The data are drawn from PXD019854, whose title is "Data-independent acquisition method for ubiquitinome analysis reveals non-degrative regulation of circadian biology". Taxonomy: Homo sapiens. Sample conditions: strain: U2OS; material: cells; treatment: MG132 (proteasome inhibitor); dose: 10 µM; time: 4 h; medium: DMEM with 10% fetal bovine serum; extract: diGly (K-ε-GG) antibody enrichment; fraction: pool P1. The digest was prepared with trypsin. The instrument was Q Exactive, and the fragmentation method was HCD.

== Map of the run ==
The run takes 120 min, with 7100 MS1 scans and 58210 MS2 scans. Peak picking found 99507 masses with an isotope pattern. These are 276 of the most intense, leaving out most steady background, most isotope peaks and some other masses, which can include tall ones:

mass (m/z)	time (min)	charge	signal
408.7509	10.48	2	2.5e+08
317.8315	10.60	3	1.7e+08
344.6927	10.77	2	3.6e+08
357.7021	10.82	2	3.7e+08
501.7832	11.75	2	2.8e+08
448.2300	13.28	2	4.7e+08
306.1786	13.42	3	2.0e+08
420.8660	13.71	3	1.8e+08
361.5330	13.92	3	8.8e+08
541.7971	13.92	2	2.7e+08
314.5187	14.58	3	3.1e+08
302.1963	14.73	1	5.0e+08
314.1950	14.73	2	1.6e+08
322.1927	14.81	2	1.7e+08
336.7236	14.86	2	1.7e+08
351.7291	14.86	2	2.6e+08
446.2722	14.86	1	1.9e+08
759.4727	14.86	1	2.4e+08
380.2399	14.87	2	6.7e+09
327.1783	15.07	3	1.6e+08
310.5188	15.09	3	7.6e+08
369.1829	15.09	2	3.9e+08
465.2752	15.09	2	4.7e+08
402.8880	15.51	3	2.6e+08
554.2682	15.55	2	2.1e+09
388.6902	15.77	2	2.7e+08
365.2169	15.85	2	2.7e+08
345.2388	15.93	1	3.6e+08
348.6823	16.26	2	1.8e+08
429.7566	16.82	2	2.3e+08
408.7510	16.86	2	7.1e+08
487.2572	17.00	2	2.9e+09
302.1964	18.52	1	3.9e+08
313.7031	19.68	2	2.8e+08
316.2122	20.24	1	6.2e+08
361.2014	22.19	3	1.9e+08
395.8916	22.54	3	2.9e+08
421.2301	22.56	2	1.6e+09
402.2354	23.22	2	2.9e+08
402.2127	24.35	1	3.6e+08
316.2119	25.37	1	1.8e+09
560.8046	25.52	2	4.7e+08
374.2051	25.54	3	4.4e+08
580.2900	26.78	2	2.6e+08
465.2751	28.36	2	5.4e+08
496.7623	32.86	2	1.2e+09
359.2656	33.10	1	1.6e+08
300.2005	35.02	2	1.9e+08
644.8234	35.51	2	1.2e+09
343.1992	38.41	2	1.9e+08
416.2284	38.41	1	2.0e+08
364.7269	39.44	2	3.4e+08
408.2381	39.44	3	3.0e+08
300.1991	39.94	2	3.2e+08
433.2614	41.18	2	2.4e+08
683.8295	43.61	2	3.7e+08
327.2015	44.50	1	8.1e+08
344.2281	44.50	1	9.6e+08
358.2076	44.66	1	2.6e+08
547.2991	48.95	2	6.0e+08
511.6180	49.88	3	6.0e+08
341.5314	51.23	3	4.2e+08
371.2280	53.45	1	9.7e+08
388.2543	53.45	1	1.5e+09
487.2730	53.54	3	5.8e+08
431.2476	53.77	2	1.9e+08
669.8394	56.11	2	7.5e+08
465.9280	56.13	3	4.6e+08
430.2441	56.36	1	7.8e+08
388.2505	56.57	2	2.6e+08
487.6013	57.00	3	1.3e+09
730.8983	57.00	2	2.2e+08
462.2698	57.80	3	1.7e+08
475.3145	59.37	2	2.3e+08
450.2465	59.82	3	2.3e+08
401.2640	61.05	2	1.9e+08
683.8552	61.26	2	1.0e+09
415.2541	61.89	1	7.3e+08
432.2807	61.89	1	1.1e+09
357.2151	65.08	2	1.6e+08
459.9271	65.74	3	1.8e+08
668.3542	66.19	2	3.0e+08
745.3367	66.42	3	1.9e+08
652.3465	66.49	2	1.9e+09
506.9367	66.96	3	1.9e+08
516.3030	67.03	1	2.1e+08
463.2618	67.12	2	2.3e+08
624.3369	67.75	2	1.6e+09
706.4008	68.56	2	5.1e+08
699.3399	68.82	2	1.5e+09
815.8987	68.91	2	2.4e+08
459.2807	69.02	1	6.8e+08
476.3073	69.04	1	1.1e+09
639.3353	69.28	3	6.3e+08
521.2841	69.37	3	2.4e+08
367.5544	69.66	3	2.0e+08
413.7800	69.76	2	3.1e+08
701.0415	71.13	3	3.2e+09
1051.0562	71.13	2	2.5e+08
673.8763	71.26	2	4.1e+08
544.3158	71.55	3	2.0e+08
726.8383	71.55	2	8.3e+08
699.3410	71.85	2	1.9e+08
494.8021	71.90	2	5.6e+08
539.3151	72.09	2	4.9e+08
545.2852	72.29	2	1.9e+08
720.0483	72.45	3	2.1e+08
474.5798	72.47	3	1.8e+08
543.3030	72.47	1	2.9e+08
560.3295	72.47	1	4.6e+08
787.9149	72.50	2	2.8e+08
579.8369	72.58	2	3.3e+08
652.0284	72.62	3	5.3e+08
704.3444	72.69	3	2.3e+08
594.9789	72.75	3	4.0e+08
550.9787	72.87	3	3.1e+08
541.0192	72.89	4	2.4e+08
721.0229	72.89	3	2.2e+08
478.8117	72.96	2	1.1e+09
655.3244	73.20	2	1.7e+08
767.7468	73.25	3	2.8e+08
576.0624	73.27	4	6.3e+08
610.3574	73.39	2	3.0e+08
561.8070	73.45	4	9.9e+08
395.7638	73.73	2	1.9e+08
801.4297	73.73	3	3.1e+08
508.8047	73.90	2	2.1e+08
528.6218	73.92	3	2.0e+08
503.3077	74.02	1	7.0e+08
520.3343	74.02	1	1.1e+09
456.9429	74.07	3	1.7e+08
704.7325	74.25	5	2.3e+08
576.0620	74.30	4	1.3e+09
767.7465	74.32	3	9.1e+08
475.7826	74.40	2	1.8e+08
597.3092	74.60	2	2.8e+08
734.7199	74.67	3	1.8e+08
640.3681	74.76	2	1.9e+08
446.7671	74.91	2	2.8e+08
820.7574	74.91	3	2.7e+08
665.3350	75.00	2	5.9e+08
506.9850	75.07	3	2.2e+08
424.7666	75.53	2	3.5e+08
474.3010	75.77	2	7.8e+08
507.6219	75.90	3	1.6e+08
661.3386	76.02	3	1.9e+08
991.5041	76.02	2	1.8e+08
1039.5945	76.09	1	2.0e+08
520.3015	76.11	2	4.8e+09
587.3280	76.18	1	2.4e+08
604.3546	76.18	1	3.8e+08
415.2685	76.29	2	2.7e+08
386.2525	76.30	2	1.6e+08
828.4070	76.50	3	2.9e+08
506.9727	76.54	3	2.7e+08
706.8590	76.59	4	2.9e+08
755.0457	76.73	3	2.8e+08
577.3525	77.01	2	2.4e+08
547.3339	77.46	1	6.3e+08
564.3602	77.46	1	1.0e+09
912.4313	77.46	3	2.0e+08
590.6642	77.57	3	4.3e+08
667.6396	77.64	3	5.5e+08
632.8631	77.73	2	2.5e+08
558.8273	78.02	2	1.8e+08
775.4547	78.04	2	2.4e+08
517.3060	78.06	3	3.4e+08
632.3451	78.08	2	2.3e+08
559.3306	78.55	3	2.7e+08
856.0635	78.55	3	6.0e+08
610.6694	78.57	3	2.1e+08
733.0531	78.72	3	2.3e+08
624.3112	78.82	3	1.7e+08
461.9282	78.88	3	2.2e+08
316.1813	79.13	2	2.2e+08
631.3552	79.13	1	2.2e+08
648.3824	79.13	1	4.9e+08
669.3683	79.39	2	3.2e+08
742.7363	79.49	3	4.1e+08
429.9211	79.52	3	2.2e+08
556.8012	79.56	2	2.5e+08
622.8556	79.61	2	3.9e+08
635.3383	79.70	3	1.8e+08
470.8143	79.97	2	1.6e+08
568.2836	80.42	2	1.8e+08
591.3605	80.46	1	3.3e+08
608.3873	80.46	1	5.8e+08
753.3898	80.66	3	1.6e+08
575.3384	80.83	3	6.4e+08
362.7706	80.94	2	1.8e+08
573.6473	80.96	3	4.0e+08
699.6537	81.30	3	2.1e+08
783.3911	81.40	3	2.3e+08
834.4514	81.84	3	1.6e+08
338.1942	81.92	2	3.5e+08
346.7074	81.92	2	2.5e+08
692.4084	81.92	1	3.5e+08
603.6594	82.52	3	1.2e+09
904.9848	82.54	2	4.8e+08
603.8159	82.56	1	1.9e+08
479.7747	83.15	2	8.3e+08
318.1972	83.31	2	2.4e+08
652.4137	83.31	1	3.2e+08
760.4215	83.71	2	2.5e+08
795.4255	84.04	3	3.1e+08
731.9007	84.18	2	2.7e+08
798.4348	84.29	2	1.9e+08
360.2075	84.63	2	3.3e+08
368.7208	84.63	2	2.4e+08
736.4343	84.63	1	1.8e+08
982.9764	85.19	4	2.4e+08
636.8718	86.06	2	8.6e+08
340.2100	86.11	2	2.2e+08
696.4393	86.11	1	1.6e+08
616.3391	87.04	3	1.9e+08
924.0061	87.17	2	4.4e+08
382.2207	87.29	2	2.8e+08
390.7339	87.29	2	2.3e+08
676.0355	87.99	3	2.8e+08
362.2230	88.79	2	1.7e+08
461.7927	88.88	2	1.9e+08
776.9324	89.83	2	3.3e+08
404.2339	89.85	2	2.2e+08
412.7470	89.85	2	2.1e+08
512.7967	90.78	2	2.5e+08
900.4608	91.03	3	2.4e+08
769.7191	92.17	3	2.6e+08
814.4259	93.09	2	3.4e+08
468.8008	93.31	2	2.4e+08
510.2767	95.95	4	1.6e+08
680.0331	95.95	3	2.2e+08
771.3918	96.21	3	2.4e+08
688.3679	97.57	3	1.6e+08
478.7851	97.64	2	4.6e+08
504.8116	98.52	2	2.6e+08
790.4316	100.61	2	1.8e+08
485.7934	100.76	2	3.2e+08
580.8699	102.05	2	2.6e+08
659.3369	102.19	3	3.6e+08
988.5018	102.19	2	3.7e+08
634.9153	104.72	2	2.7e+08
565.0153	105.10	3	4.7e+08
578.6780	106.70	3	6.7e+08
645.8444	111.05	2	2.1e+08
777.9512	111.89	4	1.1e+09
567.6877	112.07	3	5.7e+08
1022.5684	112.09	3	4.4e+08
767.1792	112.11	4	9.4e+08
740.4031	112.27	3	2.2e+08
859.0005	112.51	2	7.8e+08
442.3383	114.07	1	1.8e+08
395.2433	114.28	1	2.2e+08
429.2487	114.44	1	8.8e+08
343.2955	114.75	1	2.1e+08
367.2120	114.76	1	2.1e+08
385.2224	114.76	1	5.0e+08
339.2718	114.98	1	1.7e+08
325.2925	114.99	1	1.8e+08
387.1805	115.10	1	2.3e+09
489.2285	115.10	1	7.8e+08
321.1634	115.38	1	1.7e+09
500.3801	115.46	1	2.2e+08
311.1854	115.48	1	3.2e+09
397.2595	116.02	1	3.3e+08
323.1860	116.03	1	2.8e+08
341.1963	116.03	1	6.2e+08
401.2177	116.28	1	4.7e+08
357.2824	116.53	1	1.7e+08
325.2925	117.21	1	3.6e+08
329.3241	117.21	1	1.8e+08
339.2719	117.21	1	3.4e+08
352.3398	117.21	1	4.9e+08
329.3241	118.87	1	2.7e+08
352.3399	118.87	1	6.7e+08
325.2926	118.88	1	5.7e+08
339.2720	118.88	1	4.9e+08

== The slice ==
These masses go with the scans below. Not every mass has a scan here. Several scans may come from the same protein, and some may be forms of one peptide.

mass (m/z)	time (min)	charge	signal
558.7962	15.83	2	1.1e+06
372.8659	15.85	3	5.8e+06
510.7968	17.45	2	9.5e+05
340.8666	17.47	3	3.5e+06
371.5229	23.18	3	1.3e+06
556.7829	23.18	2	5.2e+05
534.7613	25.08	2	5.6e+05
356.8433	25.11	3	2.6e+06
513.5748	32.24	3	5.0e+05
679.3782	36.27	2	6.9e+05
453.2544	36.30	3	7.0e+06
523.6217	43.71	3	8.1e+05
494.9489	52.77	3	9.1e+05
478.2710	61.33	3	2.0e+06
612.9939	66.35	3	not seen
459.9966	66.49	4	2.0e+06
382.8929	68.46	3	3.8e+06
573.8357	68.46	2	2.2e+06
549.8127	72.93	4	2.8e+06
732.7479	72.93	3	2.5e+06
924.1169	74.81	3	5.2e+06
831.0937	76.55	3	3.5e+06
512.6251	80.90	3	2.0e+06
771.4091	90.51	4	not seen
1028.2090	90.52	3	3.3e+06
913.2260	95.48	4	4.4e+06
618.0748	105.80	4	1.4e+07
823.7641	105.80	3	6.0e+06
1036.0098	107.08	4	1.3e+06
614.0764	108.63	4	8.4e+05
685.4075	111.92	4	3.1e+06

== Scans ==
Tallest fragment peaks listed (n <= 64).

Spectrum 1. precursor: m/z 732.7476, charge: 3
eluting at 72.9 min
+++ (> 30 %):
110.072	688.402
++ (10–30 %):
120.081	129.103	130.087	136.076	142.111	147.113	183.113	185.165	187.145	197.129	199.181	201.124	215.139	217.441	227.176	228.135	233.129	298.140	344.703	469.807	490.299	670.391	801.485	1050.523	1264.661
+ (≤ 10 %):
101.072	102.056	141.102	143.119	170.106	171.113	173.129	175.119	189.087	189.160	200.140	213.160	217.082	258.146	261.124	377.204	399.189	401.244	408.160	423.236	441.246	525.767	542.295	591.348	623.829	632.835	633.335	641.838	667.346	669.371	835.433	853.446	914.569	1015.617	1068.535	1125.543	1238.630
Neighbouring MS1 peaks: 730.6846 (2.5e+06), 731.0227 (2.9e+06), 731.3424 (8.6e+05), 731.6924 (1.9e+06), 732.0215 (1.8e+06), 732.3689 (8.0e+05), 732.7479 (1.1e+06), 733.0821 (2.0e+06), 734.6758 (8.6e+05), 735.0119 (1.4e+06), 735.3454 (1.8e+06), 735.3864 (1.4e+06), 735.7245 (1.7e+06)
ID: DTVTIHSVGGTITILPTK[GG]TK (near certain)
Source protein: Serine/threonine-protein kinase SMG1 (SMG1, Q96Q15)
Ion assignments: 147.113 (y1), 490.299 (y3), 591.348 (y4), 688.402 (y5), 344.703 (y5(2+)), 801.485 (y6), 401.244 (y6(2+)), 914.569 (y7), 1015.617 (y8), 217.082 (b2), 667.346 (b6), 853.446 (b8), 1068.535 (b11), 641.838 (b13(2+)), 129.103 (y1-H2O), 130.087 (y1-NH3), 670.391 (y5-H2O), 298.140 (b3-H2O), 399.189 (b4-H2O), 835.433 (b8-H2O), 1050.523 (b11-H2O), 525.767 (b11-H2O(2+)), 1264.661 (b13-H2O), 632.835 (b13-H2O(2+)), 189.087 (a2), 173.129 (internal-TV-CO), 183.113 (internal-TV-H2O), 187.145 (internal-TI-CO), 197.129 (internal-TI-H2O), 199.181 (internal-IL-CO), 201.124 (internal-TV), 215.139 (internal-TI), 227.176 (internal-IL), 423.236 (internal-PTK[GG]-H2O), 441.246 (internal-PTK[GG]), 542.295 (internal-PTK[GG]T), 110.072 (immonium H), 633.335 (b13-H2O(2+)+i)

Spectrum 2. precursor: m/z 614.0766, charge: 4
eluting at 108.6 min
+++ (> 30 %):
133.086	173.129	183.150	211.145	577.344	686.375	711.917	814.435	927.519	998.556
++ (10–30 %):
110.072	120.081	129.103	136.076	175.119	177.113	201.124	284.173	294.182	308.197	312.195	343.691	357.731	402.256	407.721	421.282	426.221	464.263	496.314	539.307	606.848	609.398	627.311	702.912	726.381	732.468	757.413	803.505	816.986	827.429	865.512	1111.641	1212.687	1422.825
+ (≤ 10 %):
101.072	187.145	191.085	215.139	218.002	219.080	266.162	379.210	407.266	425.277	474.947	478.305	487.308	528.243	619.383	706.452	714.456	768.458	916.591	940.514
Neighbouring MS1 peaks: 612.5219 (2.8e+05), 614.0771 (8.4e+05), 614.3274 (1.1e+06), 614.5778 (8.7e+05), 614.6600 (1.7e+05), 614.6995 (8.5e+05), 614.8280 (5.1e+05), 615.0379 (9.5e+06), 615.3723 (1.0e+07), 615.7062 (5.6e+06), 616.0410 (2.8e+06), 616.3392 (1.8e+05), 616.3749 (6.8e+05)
ID: TVMAM[Oxidation]GILHTIDTILTVVEDHK (toss-up); alternatively TVM[Oxidation]AMGILHTIDTILTVVEDHK (toss-up)
Source protein: Importin-8 (IPO8, O15397)
Ion assignments for the leading candidate: 284.173 (y2), 528.243 (y4), 627.311 (y5), 726.381 (y6), 827.429 (y7), 940.514 (y8), 201.124 (b2), 129.103 (y1-H2O), 266.162 (y2-H2O), 173.129 (a2), 110.072 (immonium H)

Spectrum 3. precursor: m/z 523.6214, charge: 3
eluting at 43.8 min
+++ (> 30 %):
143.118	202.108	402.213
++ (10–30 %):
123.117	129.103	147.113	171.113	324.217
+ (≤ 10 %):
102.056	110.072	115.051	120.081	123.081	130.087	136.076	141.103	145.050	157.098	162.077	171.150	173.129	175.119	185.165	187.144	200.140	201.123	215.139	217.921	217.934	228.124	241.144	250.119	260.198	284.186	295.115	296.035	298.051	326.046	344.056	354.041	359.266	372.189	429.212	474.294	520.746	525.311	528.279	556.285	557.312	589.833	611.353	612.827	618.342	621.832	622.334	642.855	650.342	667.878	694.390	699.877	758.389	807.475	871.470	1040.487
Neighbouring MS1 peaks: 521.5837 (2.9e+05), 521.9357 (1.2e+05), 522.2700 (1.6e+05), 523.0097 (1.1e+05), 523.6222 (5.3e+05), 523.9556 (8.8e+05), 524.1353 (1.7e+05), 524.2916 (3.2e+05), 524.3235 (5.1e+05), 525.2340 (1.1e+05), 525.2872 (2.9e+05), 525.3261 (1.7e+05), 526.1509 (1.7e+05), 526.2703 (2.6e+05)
ID: AVVGEK[GG]IM[Oxidation]HDVIK (near certain)
Source protein: Syntaxin-binding protein 1 (STXBP1, P61764)
Ion assignments: 147.113 (y1), 260.198 (y2), 359.266 (y3), 474.294 (y4), 611.353 (y5), 758.389 (y6), 871.470 (y7), 557.312 (y8(2+)), 621.832 (y9(2+)), 650.342 (y10(2+)), 699.877 (y11(2+)), 171.113 (b2), 129.103 (y1-H2O), 130.087 (y1-NH3), 694.390 (y6-CH4SO), 807.475 (y7-CH4SO), 525.311 (y8-CH4SO(2+)), 589.833 (y9-CH4SO(2+)), 612.827 (y9-H2O(2+)), 618.342 (y10-CH4SO(2+)), 667.878 (y11-CH4SO(2+)), 143.118 (a2), 429.212 (internal-GEK[GG]), 528.279 (internal-VGEK[GG]), 102.056 (immonium E), 110.072 (immonium H), 622.334 (y9(2+)+i)

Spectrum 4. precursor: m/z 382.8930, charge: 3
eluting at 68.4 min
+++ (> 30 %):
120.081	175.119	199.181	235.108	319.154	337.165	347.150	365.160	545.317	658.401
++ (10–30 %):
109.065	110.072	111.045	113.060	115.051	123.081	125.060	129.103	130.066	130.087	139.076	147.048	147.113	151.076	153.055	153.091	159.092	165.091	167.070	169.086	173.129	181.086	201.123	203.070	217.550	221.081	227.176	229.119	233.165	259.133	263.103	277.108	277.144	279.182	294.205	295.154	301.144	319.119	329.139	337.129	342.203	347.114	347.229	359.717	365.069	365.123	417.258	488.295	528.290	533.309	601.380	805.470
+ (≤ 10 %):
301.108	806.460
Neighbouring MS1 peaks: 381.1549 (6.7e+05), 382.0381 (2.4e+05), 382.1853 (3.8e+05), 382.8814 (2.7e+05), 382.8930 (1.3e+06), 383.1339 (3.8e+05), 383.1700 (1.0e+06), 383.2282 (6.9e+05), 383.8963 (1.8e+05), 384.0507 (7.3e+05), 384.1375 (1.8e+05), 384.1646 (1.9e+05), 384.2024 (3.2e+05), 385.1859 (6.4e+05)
ID: LLDFLQK[GG]R (near certain)
Source protein: Transcription factor SPT20 homolog (SUPT20H, Q8NEM7)
Ion assignments: 175.119 (y1), 417.258 (y2), 545.317 (y3), 658.401 (y4), 805.470 (y5), 227.176 (b2), 342.203 (b3), 528.290 (y3-NH3), 199.181 (a2), 120.081 (immonium F)

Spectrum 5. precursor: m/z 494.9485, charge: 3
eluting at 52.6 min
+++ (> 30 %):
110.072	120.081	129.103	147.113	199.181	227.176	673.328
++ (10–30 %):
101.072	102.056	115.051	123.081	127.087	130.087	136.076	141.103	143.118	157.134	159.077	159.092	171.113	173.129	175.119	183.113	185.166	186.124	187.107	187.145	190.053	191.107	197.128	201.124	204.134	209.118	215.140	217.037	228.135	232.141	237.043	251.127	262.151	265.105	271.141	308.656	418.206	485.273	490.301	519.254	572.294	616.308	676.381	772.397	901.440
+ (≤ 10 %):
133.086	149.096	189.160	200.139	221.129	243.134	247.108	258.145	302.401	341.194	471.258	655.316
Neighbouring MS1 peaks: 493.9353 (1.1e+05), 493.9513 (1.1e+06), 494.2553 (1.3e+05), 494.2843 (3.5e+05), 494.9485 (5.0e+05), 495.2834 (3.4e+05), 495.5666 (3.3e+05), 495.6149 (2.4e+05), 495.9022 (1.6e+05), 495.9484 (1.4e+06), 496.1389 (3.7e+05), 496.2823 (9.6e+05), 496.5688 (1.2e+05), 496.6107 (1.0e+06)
ID: LLLK[GG]EVGPTGEGR (near certain)
Source protein: Double zinc ribbon and ankyrin repeat-containing protein 1 (DZANK1, Q9NVP4)
Ion assignments: 175.119 (y1), 232.141 (y2), 418.206 (y4), 519.254 (y5), 616.308 (y6), 308.656 (y6(2+)), 673.328 (y7), 772.397 (y8), 901.440 (y9), 572.294 (y10(2+)), 227.176 (b2), 251.127 (y5-H2O(2+)), 655.316 (y7-H2O), 199.181 (a2), 471.258 (internal-K[GG]EV), 485.273 (internal-LK[GG]E), 102.056 (immonium E)

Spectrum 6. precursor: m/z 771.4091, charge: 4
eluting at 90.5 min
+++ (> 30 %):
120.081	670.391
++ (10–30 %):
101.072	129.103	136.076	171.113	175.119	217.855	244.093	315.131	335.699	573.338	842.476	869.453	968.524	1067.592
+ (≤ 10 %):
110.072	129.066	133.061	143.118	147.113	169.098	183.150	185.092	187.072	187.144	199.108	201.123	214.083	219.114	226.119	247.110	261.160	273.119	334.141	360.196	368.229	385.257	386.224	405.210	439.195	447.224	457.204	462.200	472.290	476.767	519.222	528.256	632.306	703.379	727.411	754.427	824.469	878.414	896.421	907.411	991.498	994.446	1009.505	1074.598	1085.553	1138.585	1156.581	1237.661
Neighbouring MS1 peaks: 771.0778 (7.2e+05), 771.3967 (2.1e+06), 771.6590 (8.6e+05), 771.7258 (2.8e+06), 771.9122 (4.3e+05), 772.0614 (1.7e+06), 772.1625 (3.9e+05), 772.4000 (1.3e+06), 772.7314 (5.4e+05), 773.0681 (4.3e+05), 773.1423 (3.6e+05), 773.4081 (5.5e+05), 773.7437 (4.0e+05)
ID: VAQDSPHLILYPAIVGTISLSSESQASGNK (very likely)
Source protein: Serine/threonine-protein kinase SMG1 (SMG1, Q96Q15)
Ion assignments: 147.113 (y1), 261.160 (y2), 405.210 (y4), 907.411 (y9), 994.446 (y10), 171.113 (b2), 1074.598 (b10), 1237.661 (b11), 703.379 (b13(2+)), 129.103 (y1-H2O), 143.118 (a2), 101.072 (immonium Q), 110.072 (immonium H), 136.076 (immonium Y)
Likely co-fragmented peptide: GAGSYTIM[Oxidation]VLFADQATPTSPIR, 3+, precursor 771.39. Ions: 129.066 (b2), 175.119 (y1), 273.119 (b4), 385.257 (y3), 472.290 (y4), 573.338 (y5), 670.391 (y6), 842.476 (y8), 896.421 (b9), 1009.505 (b10), 1156.581 (b11)

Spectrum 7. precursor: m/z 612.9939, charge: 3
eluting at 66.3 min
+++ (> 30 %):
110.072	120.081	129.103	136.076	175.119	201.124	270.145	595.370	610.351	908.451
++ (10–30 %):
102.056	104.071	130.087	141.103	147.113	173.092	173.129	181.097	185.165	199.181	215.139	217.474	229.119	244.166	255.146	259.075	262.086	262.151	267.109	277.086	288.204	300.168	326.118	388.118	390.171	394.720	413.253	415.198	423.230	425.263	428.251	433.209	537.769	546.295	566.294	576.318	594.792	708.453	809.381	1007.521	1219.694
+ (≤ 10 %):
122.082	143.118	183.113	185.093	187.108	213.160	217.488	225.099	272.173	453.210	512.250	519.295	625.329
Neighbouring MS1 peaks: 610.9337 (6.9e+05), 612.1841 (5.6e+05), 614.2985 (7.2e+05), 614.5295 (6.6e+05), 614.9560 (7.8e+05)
ID: VEM[Oxidation]ELPGDK[GG]IGLHLR (near certain)
Source protein: Maltase-glucoamylase (MGAM, O43451)
Ion assignments: 175.119 (y1), 288.204 (y2), 425.263 (y3), 595.370 (y5), 708.453 (y6), 1219.694 (y10), 610.351 (y10(2+)), 229.119 (b2), 201.124 (a2), 390.171 (internal-M[Oxidation]EL), 413.253 (internal-K[GG]IG), 512.250 (internal-PGDK[GG]), 625.329 (internal-PGDK[GG]I), 102.056 (immonium E), 110.072 (immonium H)

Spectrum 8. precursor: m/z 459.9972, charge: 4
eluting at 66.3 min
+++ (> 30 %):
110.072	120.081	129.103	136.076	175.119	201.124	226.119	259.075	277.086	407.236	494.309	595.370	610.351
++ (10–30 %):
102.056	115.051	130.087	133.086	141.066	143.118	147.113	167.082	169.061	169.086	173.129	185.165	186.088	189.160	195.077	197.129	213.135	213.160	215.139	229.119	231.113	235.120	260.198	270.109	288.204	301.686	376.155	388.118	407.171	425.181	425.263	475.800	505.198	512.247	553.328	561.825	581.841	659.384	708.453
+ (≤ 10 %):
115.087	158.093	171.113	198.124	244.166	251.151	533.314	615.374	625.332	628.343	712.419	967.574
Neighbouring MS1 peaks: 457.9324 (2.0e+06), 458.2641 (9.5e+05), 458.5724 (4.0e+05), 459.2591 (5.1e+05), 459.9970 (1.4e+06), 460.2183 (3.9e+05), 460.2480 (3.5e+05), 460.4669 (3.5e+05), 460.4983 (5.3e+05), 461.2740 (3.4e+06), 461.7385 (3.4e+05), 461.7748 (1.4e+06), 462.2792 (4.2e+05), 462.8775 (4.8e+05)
The same neutral mass as scan 7, at another charge and at about the same time. The peaks in common include scan 7's b2, y1, y2, y3, y5, y6 and y10(2+).
ID: VEM[Oxidation]ELPGDK[GG]IGLHLR (near certain)
Source protein: Maltase-glucoamylase (MGAM, O43451)
Ion assignments: 175.119 (y1), 288.204 (y2), 425.263 (y3), 213.135 (y3(2+)), 595.370 (y5), 708.453 (y6), 475.800 (y7(2+)), 533.314 (y8(2+)), 561.825 (y9(2+)), 610.351 (y10(2+)), 407.236 (y10(3+)), 229.119 (b2), 376.155 (b3), 505.198 (b4), 158.093 (y1-NH3), 201.124 (a2), 270.109 (internal-PGD), 512.247 (internal-PGDK[GG]), 625.332 (internal-PGDK[GG]I), 102.056 (immonium E), 110.072 (immonium H)

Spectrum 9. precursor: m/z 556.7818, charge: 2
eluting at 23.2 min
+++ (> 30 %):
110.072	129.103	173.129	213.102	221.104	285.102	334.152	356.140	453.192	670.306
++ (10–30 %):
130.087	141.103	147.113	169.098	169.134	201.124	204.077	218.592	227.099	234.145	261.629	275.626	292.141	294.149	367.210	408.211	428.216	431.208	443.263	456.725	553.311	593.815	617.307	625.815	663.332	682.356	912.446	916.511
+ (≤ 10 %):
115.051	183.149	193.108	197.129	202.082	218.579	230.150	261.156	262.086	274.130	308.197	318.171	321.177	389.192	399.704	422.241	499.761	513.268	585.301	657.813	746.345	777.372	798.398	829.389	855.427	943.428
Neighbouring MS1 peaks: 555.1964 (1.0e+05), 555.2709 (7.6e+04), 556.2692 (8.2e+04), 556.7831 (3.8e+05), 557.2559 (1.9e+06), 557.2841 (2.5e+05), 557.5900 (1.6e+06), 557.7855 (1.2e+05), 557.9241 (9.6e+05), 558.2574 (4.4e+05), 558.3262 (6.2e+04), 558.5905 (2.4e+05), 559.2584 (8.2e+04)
ID: SLK[GG]DFSSSK (near certain)
Source protein: Syntaxin-binding protein 1 (STXBP1, P61764)
Ion assignments: 147.113 (y1), 234.145 (y2), 321.177 (y3), 408.211 (y4), 670.306 (y6), 912.446 (y7), 456.725 (y7(2+)), 513.268 (y8(2+)), 201.124 (b2), 443.263 (b3), 129.103 (y1-H2O), 130.087 (y1-NH3), 431.208 (b7-H2O(2+)), 173.129 (a2)

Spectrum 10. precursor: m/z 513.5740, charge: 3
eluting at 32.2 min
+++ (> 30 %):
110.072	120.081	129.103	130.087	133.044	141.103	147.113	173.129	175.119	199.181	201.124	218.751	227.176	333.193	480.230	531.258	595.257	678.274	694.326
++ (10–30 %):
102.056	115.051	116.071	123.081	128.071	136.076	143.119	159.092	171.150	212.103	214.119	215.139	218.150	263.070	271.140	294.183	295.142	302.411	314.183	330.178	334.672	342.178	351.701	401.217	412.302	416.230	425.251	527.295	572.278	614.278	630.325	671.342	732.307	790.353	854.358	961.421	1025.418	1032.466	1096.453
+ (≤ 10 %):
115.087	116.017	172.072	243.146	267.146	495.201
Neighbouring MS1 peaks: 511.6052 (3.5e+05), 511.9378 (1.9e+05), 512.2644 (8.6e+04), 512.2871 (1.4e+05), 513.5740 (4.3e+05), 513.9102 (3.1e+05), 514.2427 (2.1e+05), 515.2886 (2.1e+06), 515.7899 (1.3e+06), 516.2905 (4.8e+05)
ID: ISK[GG]AGNC[Carbamidomethyl]VDM[Oxidation]WK (near certain)
Source protein: Transcription factor SPT20 homolog (SUPT20H, Q8NEM7)
Ion assignments: 147.113 (y1), 333.193 (y2), 480.230 (y3), 595.257 (y4), 694.326 (y5), 854.358 (y6), 1025.418 (y8), 1096.453 (y9), 201.124 (b2), 129.103 (y1-H2O), 130.087 (y1-NH3), 416.230 (y3-CH4SO), 531.258 (y4-CH4SO), 630.325 (y5-CH4SO), 790.353 (y6-CH4SO), 961.421 (y8-CH4SO), 1032.466 (y9-CH4SO), 425.251 (b3-H2O), 334.672 (b6-NH3(2+)), 173.129 (a2), 401.217 (internal-SK[GG]A), 133.044 (immonium C(cam)), 159.092 (immonium W)

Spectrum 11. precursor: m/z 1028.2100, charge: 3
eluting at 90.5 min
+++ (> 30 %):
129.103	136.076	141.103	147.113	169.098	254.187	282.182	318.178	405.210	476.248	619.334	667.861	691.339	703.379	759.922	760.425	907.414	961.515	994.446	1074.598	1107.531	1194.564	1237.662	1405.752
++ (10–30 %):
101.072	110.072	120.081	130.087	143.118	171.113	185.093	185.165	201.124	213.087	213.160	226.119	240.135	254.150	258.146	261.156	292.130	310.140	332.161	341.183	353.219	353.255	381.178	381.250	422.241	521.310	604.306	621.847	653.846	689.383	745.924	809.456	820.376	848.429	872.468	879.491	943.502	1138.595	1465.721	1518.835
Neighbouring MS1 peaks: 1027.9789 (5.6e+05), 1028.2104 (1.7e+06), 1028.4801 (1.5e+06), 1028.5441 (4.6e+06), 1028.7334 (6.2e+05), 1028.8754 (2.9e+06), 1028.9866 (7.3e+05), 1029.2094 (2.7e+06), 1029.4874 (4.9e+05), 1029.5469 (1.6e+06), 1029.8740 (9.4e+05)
Same neutral mass as scan 6, in a different charge state and at about the same time. Recurring here: that scan's b10, b11, b13(2+), y1, y2, y4, y9 and y10.
ID: VAQDSPHLILYPAIVGTISLSSESQASGNK (near certain)
Source protein: Serine/threonine-protein kinase SMG1 (SMG1, Q96Q15)
Ion assignments: 147.113 (y1), 261.156 (y2), 318.178 (y3), 405.210 (y4), 476.248 (y5), 604.306 (y6), 691.339 (y7), 820.376 (y8), 907.414 (y9), 994.446 (y10), 1107.531 (y11), 1194.564 (y12), 1465.721 (y15), 171.113 (b2), 848.429 (b8), 961.515 (b9), 1074.598 (b10), 1237.662 (b11), 619.334 (b11(2+)), 667.861 (b12(2+)), 1405.752 (b13), 703.379 (b13(2+)), 1518.835 (b14), 759.922 (b14(2+)), 809.456 (b15(2+)), 129.103 (y1-H2O), 130.087 (y1-NH3), 943.502 (b9-H2O), 879.491 (b17-H2O(2+)), 143.118 (a2), 141.103 (internal-PA-CO), 169.098 (internal-PA), 185.093 (internal-SP), 185.165 (internal-IV-CO), 201.124 (internal-IS), 213.160 (internal-IV), 240.135 (internal-VGT-H2O), 258.146 (internal-VGT), 282.182 (internal-PAI), 332.161 (internal-YPA), 381.250 (internal-PAIV), 101.072 (immonium Q), 110.072 (immonium H), 136.076 (immonium Y), 760.425 (b14(2+)+i)

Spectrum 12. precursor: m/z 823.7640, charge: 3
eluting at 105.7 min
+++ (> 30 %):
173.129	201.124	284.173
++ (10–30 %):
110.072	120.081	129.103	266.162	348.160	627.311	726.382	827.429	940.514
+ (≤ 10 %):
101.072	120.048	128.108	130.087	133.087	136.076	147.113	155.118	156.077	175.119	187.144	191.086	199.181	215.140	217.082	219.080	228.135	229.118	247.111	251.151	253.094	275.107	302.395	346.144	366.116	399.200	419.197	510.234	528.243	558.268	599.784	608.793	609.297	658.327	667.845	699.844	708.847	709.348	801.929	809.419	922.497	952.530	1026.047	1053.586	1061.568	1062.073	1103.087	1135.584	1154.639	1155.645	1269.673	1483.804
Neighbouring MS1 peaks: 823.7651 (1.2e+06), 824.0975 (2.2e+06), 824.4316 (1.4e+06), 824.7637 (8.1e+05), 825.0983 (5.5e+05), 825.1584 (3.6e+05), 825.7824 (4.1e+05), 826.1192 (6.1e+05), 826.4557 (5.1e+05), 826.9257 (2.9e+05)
ID: TVM[Oxidation]AM[Oxidation]GILHTIDTILTVVEDHK (near certain)
Source protein: Importin-8 (IPO8, O15397)
Ion assignments: 147.113 (y1), 284.173 (y2), 399.200 (y3), 528.243 (y4), 627.311 (y5), 726.382 (y6), 827.429 (y7), 940.514 (y8), 1154.639 (y10), 1269.673 (y11), 1483.804 (y13), 952.530 (y17(2+)), 1026.047 (y18(2+)), 1061.568 (y19(2+)), 201.124 (b2), 348.160 (b3), 419.197 (b4), 658.327 (b12(2+)), 708.847 (b13(2+)), 129.103 (y1-H2O), 130.087 (y1-NH3), 266.162 (y2-H2O), 510.234 (y4-H2O), 609.297 (y5-H2O), 709.348 (y6-NH3), 809.419 (y7-H2O), 922.497 (y8-H2O), 801.929 (y14-H2O(2+)), 699.844 (b13-H2O(2+)), 173.129 (a2), 187.144 (internal-TI-CO), 191.086 (internal-M[Oxidation]A-CO), 215.140 (internal-TI), 217.082 (internal-DT), 219.080 (internal-M[Oxidation]A), 229.118 (internal-ID), 247.111 (internal-VM[Oxidation]), 251.151 (internal-LH), 253.094 (internal-DH), 366.116 (internal-M[Oxidation]AM[Oxidation]), 110.072 (immonium H), 1062.073 (y19(2+)+i), 1155.645 (y10+i)

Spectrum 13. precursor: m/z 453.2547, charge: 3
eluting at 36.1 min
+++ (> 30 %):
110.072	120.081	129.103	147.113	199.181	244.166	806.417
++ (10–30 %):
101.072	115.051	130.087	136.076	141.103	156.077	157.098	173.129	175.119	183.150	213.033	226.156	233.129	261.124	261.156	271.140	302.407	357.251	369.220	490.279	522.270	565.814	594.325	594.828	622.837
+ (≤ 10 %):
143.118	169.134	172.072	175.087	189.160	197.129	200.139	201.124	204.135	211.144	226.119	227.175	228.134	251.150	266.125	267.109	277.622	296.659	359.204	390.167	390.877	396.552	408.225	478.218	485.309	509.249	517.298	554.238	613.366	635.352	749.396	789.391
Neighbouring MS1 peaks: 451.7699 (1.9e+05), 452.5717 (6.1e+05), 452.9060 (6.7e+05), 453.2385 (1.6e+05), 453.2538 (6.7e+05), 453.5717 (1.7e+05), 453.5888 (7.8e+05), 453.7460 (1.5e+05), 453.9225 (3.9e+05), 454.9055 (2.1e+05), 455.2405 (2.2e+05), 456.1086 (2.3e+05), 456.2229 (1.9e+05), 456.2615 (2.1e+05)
ID: IPYEK[GG]QQLPK (near certain)
Source protein: Protein transport protein Sec31A (SEC31A, O94979)
Ion assignments: 147.113 (y1), 244.166 (y2), 357.251 (y3), 485.309 (y4), 613.366 (y5), 622.837 (y9(2+)), 211.144 (b2), 129.103 (y1-H2O), 130.087 (y1-NH3), 226.156 (y2-H2O), 183.150 (a2), 390.167 (internal-PYE), 101.072 (immonium Q), 136.076 (immonium Y)

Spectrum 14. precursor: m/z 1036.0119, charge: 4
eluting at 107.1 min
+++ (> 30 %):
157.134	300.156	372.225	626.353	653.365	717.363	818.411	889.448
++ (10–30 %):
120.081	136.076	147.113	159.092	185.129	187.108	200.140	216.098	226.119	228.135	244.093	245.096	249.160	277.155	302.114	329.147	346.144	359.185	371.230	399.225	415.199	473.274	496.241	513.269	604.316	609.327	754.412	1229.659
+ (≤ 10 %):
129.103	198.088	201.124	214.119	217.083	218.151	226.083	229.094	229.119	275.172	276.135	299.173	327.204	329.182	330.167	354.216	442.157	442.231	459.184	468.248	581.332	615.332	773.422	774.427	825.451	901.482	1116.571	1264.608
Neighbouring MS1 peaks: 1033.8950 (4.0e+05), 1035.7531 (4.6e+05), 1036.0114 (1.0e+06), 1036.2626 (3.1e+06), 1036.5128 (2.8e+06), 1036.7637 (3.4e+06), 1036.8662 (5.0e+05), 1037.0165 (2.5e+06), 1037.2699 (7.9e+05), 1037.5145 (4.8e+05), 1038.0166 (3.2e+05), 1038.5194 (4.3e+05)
ID: ALDVNIFQTNLVASGANESEIYIWDLNNFATPM[Oxidation]TPGAK (very likely)
Source protein: Protein transport protein Sec31A (SEC31A, O94979)
Ion assignments: 147.113 (y1), 218.151 (y2), 275.172 (y3), 372.225 (y4), 473.274 (y5), 717.363 (y7), 359.185 (y7(2+)), 818.411 (y8), 889.448 (y9), 1264.608 (y12), 185.129 (b2), 300.156 (b3), 399.225 (b4), 513.269 (b5), 626.353 (b6), 773.422 (b7), 901.482 (b8), 1116.571 (b10), 1229.659 (b11), 129.103 (y1-H2O), 200.140 (y2-H2O), 201.124 (y2-NH3), 354.216 (y4-H2O), 228.135 (y5-H2O(2+)), 653.365 (y7-CH4SO), 754.412 (y8-CH4SO), 825.451 (y9-CH4SO), 496.241 (b5-NH3), 609.327 (b6-NH3), 157.134 (a2), 371.230 (a4), 198.088 (internal-TN-H2O), 214.119 (internal-VN), 216.098 (internal-TN), 217.083 (internal-ES), 226.083 (internal-NE-H2O), 226.119 (internal-PGA), 229.094 (internal-NN), 229.119 (internal-LD), 244.093 (internal-NE), 245.096 (internal-PM[Oxidation]), 249.160 (internal-IY-CO), 276.135 (internal-FQ), 277.155 (internal-IY), 302.114 (internal-WD), 327.204 (internal-VNI), 329.147 (internal-DVN), 329.182 (internal-TNL), 330.167 (internal-SEI), 346.144 (internal-TPM[Oxidation]), 415.199 (internal-IWD), 442.231 (internal-LDVN), 120.081 (immonium F), 136.076 (immonium Y), 159.092 (immonium W)

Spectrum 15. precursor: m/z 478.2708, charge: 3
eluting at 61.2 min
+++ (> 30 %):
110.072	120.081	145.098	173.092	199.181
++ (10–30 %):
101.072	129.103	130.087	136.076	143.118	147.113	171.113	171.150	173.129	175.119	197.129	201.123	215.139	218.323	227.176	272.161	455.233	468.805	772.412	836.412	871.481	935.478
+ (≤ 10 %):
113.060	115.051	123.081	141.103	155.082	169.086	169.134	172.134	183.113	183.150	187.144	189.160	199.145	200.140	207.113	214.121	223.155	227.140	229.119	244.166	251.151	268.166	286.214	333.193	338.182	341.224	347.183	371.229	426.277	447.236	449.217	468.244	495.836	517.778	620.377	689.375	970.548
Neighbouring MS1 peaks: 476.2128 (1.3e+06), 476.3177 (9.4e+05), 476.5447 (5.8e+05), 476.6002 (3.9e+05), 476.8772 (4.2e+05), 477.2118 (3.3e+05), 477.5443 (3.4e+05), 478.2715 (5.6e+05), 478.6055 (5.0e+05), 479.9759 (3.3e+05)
ID: LITAVVM[Oxidation]K[GG]NWK (near certain)
Source protein: Protein transport protein Sec31A (SEC31A, O94979)
Ion assignments: 147.113 (y1), 333.193 (y2), 447.236 (y3), 689.375 (y4), 836.412 (y5), 935.478 (y6), 468.244 (y6(2+)), 517.778 (y7(2+)), 227.176 (b2), 129.103 (y1-H2O), 130.087 (y1-NH3), 772.412 (y5-CH4SO), 871.481 (y6-CH4SO), 970.548 (y7-CH4SO), 199.181 (a2), 272.161 (internal-TAV), 371.229 (internal-TAVV)

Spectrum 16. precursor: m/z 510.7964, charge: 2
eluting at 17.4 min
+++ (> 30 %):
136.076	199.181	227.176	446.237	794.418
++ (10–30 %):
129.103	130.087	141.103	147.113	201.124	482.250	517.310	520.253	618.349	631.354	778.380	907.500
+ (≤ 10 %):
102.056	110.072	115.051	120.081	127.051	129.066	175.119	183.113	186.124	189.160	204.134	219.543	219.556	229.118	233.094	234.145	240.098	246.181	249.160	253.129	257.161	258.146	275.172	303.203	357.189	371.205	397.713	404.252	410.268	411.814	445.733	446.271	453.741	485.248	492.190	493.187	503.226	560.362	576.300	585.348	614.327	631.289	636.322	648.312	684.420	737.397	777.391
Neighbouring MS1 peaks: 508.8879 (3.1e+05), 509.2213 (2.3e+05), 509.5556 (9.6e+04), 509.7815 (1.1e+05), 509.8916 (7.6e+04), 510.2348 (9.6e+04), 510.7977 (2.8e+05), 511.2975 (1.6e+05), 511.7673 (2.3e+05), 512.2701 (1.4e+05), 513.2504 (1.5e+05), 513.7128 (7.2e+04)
ID: LLYNK[GG]QK (very likely)
Source protein: Transcription factor SPT20 homolog (SUPT20H, Q8NEM7) (or a close relative)
Ion assignments: 147.113 (y1), 275.172 (y2), 517.310 (y3), 631.354 (y4), 794.418 (y5), 397.713 (y5(2+)), 907.500 (y6), 227.176 (b2), 129.103 (y1-H2O), 130.087 (y1-NH3), 257.161 (y2-H2O), 258.146 (y2-NH3), 614.327 (y4-NH3), 777.391 (y5-NH3), 199.181 (a2), 357.189 (internal-NK[GG]), 371.205 (internal-K[GG]Q), 485.248 (internal-NK[GG]Q), 520.253 (internal-YNK[GG]), 648.312 (internal-YNK[GG]Q), 136.076 (immonium Y)

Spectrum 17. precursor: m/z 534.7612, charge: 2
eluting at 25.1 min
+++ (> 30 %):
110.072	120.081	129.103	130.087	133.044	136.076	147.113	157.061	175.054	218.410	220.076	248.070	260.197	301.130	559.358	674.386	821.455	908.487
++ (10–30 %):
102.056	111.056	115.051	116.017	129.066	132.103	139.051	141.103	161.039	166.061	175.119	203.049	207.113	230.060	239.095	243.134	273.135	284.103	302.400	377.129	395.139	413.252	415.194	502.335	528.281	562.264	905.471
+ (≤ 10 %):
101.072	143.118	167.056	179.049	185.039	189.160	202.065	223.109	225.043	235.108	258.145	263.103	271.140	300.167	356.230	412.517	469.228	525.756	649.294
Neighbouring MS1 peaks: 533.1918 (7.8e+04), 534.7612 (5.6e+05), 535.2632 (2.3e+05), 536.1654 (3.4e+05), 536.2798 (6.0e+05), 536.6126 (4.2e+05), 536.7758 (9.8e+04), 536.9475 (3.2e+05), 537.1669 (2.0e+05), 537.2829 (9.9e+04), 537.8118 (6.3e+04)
ID: C[Carbamidomethyl]SFDGK[GG]LK (near certain)
Source protein: Pre-rRNA-processing protein TSR1 homolog (TSR1, Q2NL82)
Ion assignments: 147.113 (y1), 260.197 (y2), 502.335 (y3), 559.358 (y4), 674.386 (y5), 821.455 (y6), 908.487 (y7), 248.070 (b2), 395.139 (b3), 129.103 (y1-H2O), 130.087 (y1-NH3), 230.060 (b2-H2O), 377.129 (b3-H2O), 133.044 (a1), 220.076 (a2), 525.756 (precursor-H2O(2+)), 207.113 (internal-SF-CO), 235.108 (internal-SF), 263.103 (internal-FD), 300.167 (internal-GK[GG]), 356.230 (internal-K[GG]L), 413.252 (internal-GK[GG]L), 415.194 (internal-DGK[GG]), 528.281 (internal-DGK[GG]L), 562.264 (internal-FDGK[GG]), 120.081 (immonium F)

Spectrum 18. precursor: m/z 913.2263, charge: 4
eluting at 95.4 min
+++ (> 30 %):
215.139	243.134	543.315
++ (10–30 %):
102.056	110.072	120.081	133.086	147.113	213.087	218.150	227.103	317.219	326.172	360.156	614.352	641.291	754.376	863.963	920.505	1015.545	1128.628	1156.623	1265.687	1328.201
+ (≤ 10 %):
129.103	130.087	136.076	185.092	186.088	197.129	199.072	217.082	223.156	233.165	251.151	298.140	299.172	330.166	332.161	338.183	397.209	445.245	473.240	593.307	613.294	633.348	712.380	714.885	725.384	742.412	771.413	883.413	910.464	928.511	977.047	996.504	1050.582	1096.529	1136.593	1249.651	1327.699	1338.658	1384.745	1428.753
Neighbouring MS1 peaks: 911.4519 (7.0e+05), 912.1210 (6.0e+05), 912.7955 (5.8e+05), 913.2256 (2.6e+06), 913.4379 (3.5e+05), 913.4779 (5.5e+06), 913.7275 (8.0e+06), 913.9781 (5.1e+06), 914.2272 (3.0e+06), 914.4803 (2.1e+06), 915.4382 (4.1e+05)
ID: IESESTVHIGVGEPDFILGQLYHLSSVQAPEVAK (near certain)
Source protein: Serine/threonine-protein kinase SMG1 (SMG1, Q96Q15)
Ion assignments: 147.113 (y1), 218.150 (y2), 317.219 (y3), 543.315 (y5), 614.352 (y6), 742.412 (y7), 928.511 (y9), 1015.545 (y10), 1128.628 (y11), 1265.687 (y12), 633.348 (y12(2+)), 1428.753 (y13), 714.885 (y13(2+)), 863.963 (y16(2+)), 920.505 (y17(2+)), 977.047 (y18(2+)), 1050.582 (y19(2+)), 1156.623 (y21(2+)), 1249.651 (y23(2+)), 1327.699 (y25(2+)), 1136.593 (y32(3+)), 243.134 (b2), 330.166 (b3), 883.413 (b8), 996.504 (b9), 1338.658 (b13), 129.103 (y1-H2O), 130.087 (y1-NH3), 725.384 (y7-NH3), 215.139 (a2), 185.092 (internal-PD-CO), 186.088 (internal-GQ), 199.072 (internal-ES-H2O), 213.087 (internal-PD), 217.082 (internal-ES), 223.156 (internal-HI-CO), 227.103 (internal-EP), 251.151 (internal-HI), 298.140 (internal-APE), 299.172 (internal-LGQ), 326.172 (internal-PEV), 338.183 (internal-TVH), 360.156 (internal-PDF), 397.209 (internal-APEV), 473.240 (internal-PDFI), 102.056 (immonium E), 110.072 (immonium H), 120.081 (immonium F), 136.076 (immonium Y), 1328.201 (y25(2+)+i)

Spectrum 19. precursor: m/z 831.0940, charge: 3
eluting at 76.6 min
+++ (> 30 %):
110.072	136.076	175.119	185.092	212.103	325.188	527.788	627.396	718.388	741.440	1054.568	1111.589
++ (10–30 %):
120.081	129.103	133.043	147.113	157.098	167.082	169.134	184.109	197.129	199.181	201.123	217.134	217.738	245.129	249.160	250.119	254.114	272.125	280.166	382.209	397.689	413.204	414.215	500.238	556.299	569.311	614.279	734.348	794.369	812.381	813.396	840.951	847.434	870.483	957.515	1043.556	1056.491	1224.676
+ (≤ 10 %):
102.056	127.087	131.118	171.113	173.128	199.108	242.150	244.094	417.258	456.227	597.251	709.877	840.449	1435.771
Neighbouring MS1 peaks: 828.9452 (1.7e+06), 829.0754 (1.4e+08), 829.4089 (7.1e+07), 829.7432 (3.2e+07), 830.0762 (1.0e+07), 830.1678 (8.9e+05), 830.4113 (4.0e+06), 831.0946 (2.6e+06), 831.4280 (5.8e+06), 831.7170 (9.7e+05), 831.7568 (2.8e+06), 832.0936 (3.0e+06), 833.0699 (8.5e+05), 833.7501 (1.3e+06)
ID: SPSLDNPTPFPNLGPSENPLK[GG]R (near certain)
Source protein: Interferon regulatory factor 3 (IRF3, Q14653)
Ion assignments: 175.119 (y1), 417.258 (y2), 627.396 (y4), 741.440 (y5), 870.483 (y6), 957.515 (y7), 1054.568 (y8), 527.788 (y8(2+)), 1111.589 (y9), 556.299 (y9(2+)), 1224.676 (y10), 1435.771 (y12), 718.388 (y12(2+)), 840.449 (y14(2+)), 185.092 (b2), 272.125 (b3), 500.238 (b5), 614.279 (b6), 812.381 (b8), 709.877 (y12-NH3(2+)), 167.082 (b2-H2O), 254.114 (b3-H2O), 597.251 (b6-NH3), 794.369 (b8-H2O), 157.098 (a2), 171.113 (internal-LG), 173.128 (internal-SL-CO), 184.109 (internal-NP-CO), 199.108 (internal-PT), 201.123 (internal-SL), 212.103 (internal-NP), 217.134 (internal-PF-CO), 244.094 (internal-EN), 245.129 (internal-PF), 325.188 (internal-PNL), 382.209 (internal-PNLG), 413.204 (internal-PSLD), 456.227 (internal-PFPN), 569.311 (internal-PFPNL), 102.056 (immonium E), 120.081 (immonium F), 840.951 (y14(2+)+i)

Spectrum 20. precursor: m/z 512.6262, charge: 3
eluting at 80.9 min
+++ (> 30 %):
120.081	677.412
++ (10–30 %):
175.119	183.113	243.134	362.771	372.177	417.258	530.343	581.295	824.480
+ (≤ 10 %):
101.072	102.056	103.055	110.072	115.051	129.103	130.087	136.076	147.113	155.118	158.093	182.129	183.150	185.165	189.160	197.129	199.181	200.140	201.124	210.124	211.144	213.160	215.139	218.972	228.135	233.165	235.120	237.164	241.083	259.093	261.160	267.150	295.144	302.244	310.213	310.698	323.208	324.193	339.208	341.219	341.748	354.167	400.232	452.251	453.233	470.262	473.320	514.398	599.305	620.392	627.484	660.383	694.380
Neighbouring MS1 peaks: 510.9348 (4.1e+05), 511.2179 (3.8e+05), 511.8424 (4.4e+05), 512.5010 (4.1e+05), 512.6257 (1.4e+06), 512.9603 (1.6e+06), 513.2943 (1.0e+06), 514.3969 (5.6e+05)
ID: QVLEEIFFLK[GG]R (near certain)
Source protein: Serine/threonine-protein kinase SMG1 (SMG1, Q96Q15)
Ion assignments: 175.119 (y1), 417.258 (y2), 530.343 (y3), 677.412 (y4), 339.208 (y4(2+)), 824.480 (y5), 228.135 (b2), 341.219 (b3), 470.262 (b4), 599.305 (b5), 158.093 (y1-NH3), 400.232 (y2-NH3), 660.383 (y4-NH3), 210.124 (b2-H2O), 323.208 (b3-H2O), 324.193 (b3-NH3), 452.251 (b4-H2O), 453.233 (b4-NH3), 581.295 (b5-H2O), 694.380 (b6-H2O), 101.072 (a1), 200.140 (a2), 185.165 (internal-VL-CO), 213.160 (internal-VL), 215.139 (internal-LE-CO), 233.165 (internal-IF-CO), 241.083 (internal-EE-H2O), 243.134 (internal-LE), 259.093 (internal-EE), 261.160 (internal-IF), 267.150 (internal-FF-CO), 295.144 (internal-FF), 354.167 (internal-LEE-H2O), 372.177 (internal-LEE), 102.056 (immonium E), 120.081 (immonium F)

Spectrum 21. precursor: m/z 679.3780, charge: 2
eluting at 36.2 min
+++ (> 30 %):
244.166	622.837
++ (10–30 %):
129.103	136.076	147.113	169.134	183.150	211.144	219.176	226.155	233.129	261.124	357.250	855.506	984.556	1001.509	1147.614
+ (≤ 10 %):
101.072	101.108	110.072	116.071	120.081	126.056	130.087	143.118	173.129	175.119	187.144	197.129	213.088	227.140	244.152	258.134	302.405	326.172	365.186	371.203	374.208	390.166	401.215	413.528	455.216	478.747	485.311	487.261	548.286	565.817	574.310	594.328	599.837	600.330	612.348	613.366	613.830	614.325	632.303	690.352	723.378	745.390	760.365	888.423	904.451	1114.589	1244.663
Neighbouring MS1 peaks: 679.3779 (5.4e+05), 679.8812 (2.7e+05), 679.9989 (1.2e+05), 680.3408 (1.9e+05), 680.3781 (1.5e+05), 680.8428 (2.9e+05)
The same neutral mass as scan 13, at another charge and at about the same time. Shared peaks include scan 13's b2, y1, y2, y3, y4, y5 and y9(2+).
ID: IPYEK[GG]QQLPK (near certain)
Source protein: Protein transport protein Sec31A (SEC31A, O94979)
Ion assignments: 147.113 (y1), 244.166 (y2), 357.250 (y3), 485.311 (y4), 613.366 (y5), 855.506 (y6), 984.556 (y7), 1147.614 (y8), 574.310 (y8(2+)), 1244.663 (y9), 622.837 (y9(2+)), 211.144 (b2), 374.208 (b3), 745.390 (b5), 1001.509 (b7), 1114.589 (b8), 129.103 (y1-H2O), 130.087 (y1-NH3), 226.155 (y2-H2O), 227.140 (y2-NH3), 613.830 (y9-H2O(2+)), 614.325 (y9-NH3(2+)), 183.150 (a2), 233.129 (internal-PY-CO), 261.124 (internal-PY), 371.203 (internal-K[GG]Q), 390.166 (internal-PYE), 612.348 (internal-K[GG]QQL), 632.303 (internal-PYEK[GG]), 760.365 (internal-PYEK[GG]Q), 888.423 (internal-PYEK[GG]QQ), 101.072 (immonium Q), 101.108 (immonium K), 136.076 (immonium Y)

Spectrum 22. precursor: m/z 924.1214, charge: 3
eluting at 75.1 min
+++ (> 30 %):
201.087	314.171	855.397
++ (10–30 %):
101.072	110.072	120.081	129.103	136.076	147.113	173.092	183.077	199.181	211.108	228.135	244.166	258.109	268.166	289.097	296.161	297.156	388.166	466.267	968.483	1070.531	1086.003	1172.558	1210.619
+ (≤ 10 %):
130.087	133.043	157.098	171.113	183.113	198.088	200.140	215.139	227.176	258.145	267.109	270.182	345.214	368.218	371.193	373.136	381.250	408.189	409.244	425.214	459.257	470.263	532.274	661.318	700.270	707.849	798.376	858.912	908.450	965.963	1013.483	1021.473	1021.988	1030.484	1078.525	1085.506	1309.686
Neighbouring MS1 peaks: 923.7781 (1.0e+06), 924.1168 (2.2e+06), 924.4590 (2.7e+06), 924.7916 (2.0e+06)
ID: EALLGVQEDVDEYVK[GG]LGHEEQQK (near certain)
Source protein: Reticulocalbin-2 (RCN2, Q14257)
Ion assignments: 147.113 (y1), 532.274 (y4), 661.318 (y5), 798.376 (y6), 855.397 (y7), 968.483 (y8), 1210.619 (y9), 1309.686 (y10), 858.912 (y13(2+)), 908.450 (y14(2+)), 965.963 (y15(2+)), 1030.484 (y16(2+)), 1172.558 (y19(2+)), 201.087 (b2), 314.171 (b3), 129.103 (y1-H2O), 130.087 (y1-NH3), 258.145 (y2-NH3), 1021.473 (y16-H2O(2+)), 1085.506 (y17-H2O(2+)), 1086.003 (y17-NH3(2+)), 183.077 (b2-H2O), 296.161 (b3-H2O), 409.244 (b4-H2O), 466.267 (b5-H2O), 173.092 (a2), 157.098 (internal-GV), 171.113 (internal-LG), 199.181 (internal-LL-CO), 200.140 (internal-VQ-CO), 227.176 (internal-LL), 228.135 (internal-VQ), 258.109 (internal-QE), 267.109 (internal-HE), 270.182 (internal-LGV), 373.136 (internal-QED), 101.072 (immonium Q), 110.072 (immonium H), 136.076 (immonium Y)

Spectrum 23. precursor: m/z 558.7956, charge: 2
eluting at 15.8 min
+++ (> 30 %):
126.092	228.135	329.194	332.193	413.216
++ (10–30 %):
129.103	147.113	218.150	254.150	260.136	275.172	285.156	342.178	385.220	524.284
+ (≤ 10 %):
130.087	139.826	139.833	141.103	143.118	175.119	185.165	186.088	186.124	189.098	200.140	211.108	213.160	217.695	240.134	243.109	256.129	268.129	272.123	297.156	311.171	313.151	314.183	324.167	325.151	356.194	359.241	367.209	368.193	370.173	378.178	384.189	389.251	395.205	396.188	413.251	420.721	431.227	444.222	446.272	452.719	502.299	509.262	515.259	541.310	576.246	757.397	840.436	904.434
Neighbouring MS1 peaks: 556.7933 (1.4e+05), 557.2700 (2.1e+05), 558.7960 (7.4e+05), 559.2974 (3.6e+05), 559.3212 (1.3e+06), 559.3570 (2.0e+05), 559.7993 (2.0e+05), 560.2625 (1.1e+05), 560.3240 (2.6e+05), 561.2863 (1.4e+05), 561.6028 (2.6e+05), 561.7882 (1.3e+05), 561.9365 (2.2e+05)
ID: VLM[Oxidation]K[GG]ADPGR (very likely)
Source protein: Pre-rRNA-processing protein TSR1 homolog (TSR1, Q2NL82)
Ion assignments: 175.119 (y1), 329.194 (y3), 444.222 (y4), 515.259 (y5), 757.397 (y6), 904.434 (y7), 452.719 (y7(2+)), 509.262 (y8(2+)), 213.160 (b2), 840.436 (y7-CH4SO), 420.721 (y7-CH4SO(2+)), 185.165 (a2)

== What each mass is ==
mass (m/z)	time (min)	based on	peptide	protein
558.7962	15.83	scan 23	VLM[Oxidation]K[GG]ADPGR	TSR1
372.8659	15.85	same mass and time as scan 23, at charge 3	VLM[Oxidation]K[GG]ADPGR	TSR1
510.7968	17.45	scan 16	LLYNK[GG]QK	SUPT20H (or a close relative)
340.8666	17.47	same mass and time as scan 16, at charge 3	LLYNK[GG]QK	SUPT20H (or a close relative)
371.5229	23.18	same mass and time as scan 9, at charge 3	SLK[GG]DFSSSK	STXBP1
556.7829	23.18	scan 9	SLK[GG]DFSSSK	STXBP1
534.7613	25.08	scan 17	C[Carbamidomethyl]SFDGK[GG]LK	TSR1
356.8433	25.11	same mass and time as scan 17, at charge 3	C[Carbamidomethyl]SFDGK[GG]LK	TSR1
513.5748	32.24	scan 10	ISK[GG]AGNC[Carbamidomethyl]VDM[Oxidation]WK	SUPT20H
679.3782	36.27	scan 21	IPYEK[GG]QQLPK	SEC31A
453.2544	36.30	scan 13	IPYEK[GG]QQLPK	SEC31A
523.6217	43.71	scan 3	AVVGEK[GG]IM[Oxidation]HDVIK	STXBP1
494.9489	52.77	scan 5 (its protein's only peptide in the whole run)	LLLK[GG]EVGPTGEGR	DZANK1 (rests on one peptide)
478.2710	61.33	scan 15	LITAVVM[Oxidation]K[GG]NWK	SEC31A
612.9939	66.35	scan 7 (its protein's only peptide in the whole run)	VEM[Oxidation]ELPGDK[GG]IGLHLR	MGAM (rests on one peptide)
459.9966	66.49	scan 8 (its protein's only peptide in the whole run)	VEM[Oxidation]ELPGDK[GG]IGLHLR	MGAM (rests on one peptide)
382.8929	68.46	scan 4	LLDFLQK[GG]R	SUPT20H
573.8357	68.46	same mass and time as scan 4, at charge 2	LLDFLQK[GG]R	SUPT20H
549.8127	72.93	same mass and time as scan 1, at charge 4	DTVTIHSVGGTITILPTK[GG]TK	SMG1
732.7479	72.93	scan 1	DTVTIHSVGGTITILPTK[GG]TK	SMG1
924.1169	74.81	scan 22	EALLGVQEDVDEYVK[GG]LGHEEQQK	RCN2
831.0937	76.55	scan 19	SPSLDNPTPFPNLGPSENPLK[GG]R	IRF3
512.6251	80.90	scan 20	QVLEEIFFLK[GG]R	SMG1
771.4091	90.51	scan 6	VAQDSPHLILYPAIVGTISLSSESQASGNK	SMG1
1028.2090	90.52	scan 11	VAQDSPHLILYPAIVGTISLSSESQASGNK	SMG1
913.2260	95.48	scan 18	IESESTVHIGVGEPDFILGQLYHLSSVQAPEVAK	SMG1
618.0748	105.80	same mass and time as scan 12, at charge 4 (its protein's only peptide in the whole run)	TVM[Oxidation]AM[Oxidation]GILHTIDTILTVVEDHK	IPO8 (rests on one peptide)
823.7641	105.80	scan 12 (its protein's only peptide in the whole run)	TVM[Oxidation]AM[Oxidation]GILHTIDTILTVVEDHK	IPO8 (rests on one peptide)
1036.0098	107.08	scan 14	ALDVNIFQTNLVASGANESEIYIWDLNNFATPM[Oxidation]TPGAK	SEC31A
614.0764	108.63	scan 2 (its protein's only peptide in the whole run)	TVMAM[Oxidation]GILHTIDTILTVVEDHK (site uncertain)	IPO8 (rests on one peptide)
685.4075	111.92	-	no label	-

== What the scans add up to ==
- Scans 1, 6, 11, 18 and 20: 4 peptides of Serine/threonine-protein kinase SMG1 (SMG1, Q96Q15). These scans cover residues 1584-1617, 1848-1877, 2117-2136 and 3015-3025 of its 3661 residues.
- Scans 3 and 9: 2 peptides of Syntaxin-binding protein 1 (STXBP1, P61764). These scans cover residues 8-20 and 306-314 of its 594 residues.
- Scans 4, 10 and 16: 3 peptides of Transcription factor SPT20 homolog (SUPT20H, Q8NEM7). These scans cover residues 222-228, 263-270 and 283-294 of its 779 residues. 1 of the peptides could also come from a close relative.
- Scans 13, 14, 15 and 21: 3 peptides of Protein transport protein Sec31A (SEC31A, O94979). These scans cover residues 127-164, 628-638 and 802-811 of its 1220 residues.
- Scans 17 and 23: 2 peptides of Pre-rRNA-processing protein TSR1 homolog (TSR1, Q2NL82). These scans cover residues 343-351 and 753-760 of its 804 residues.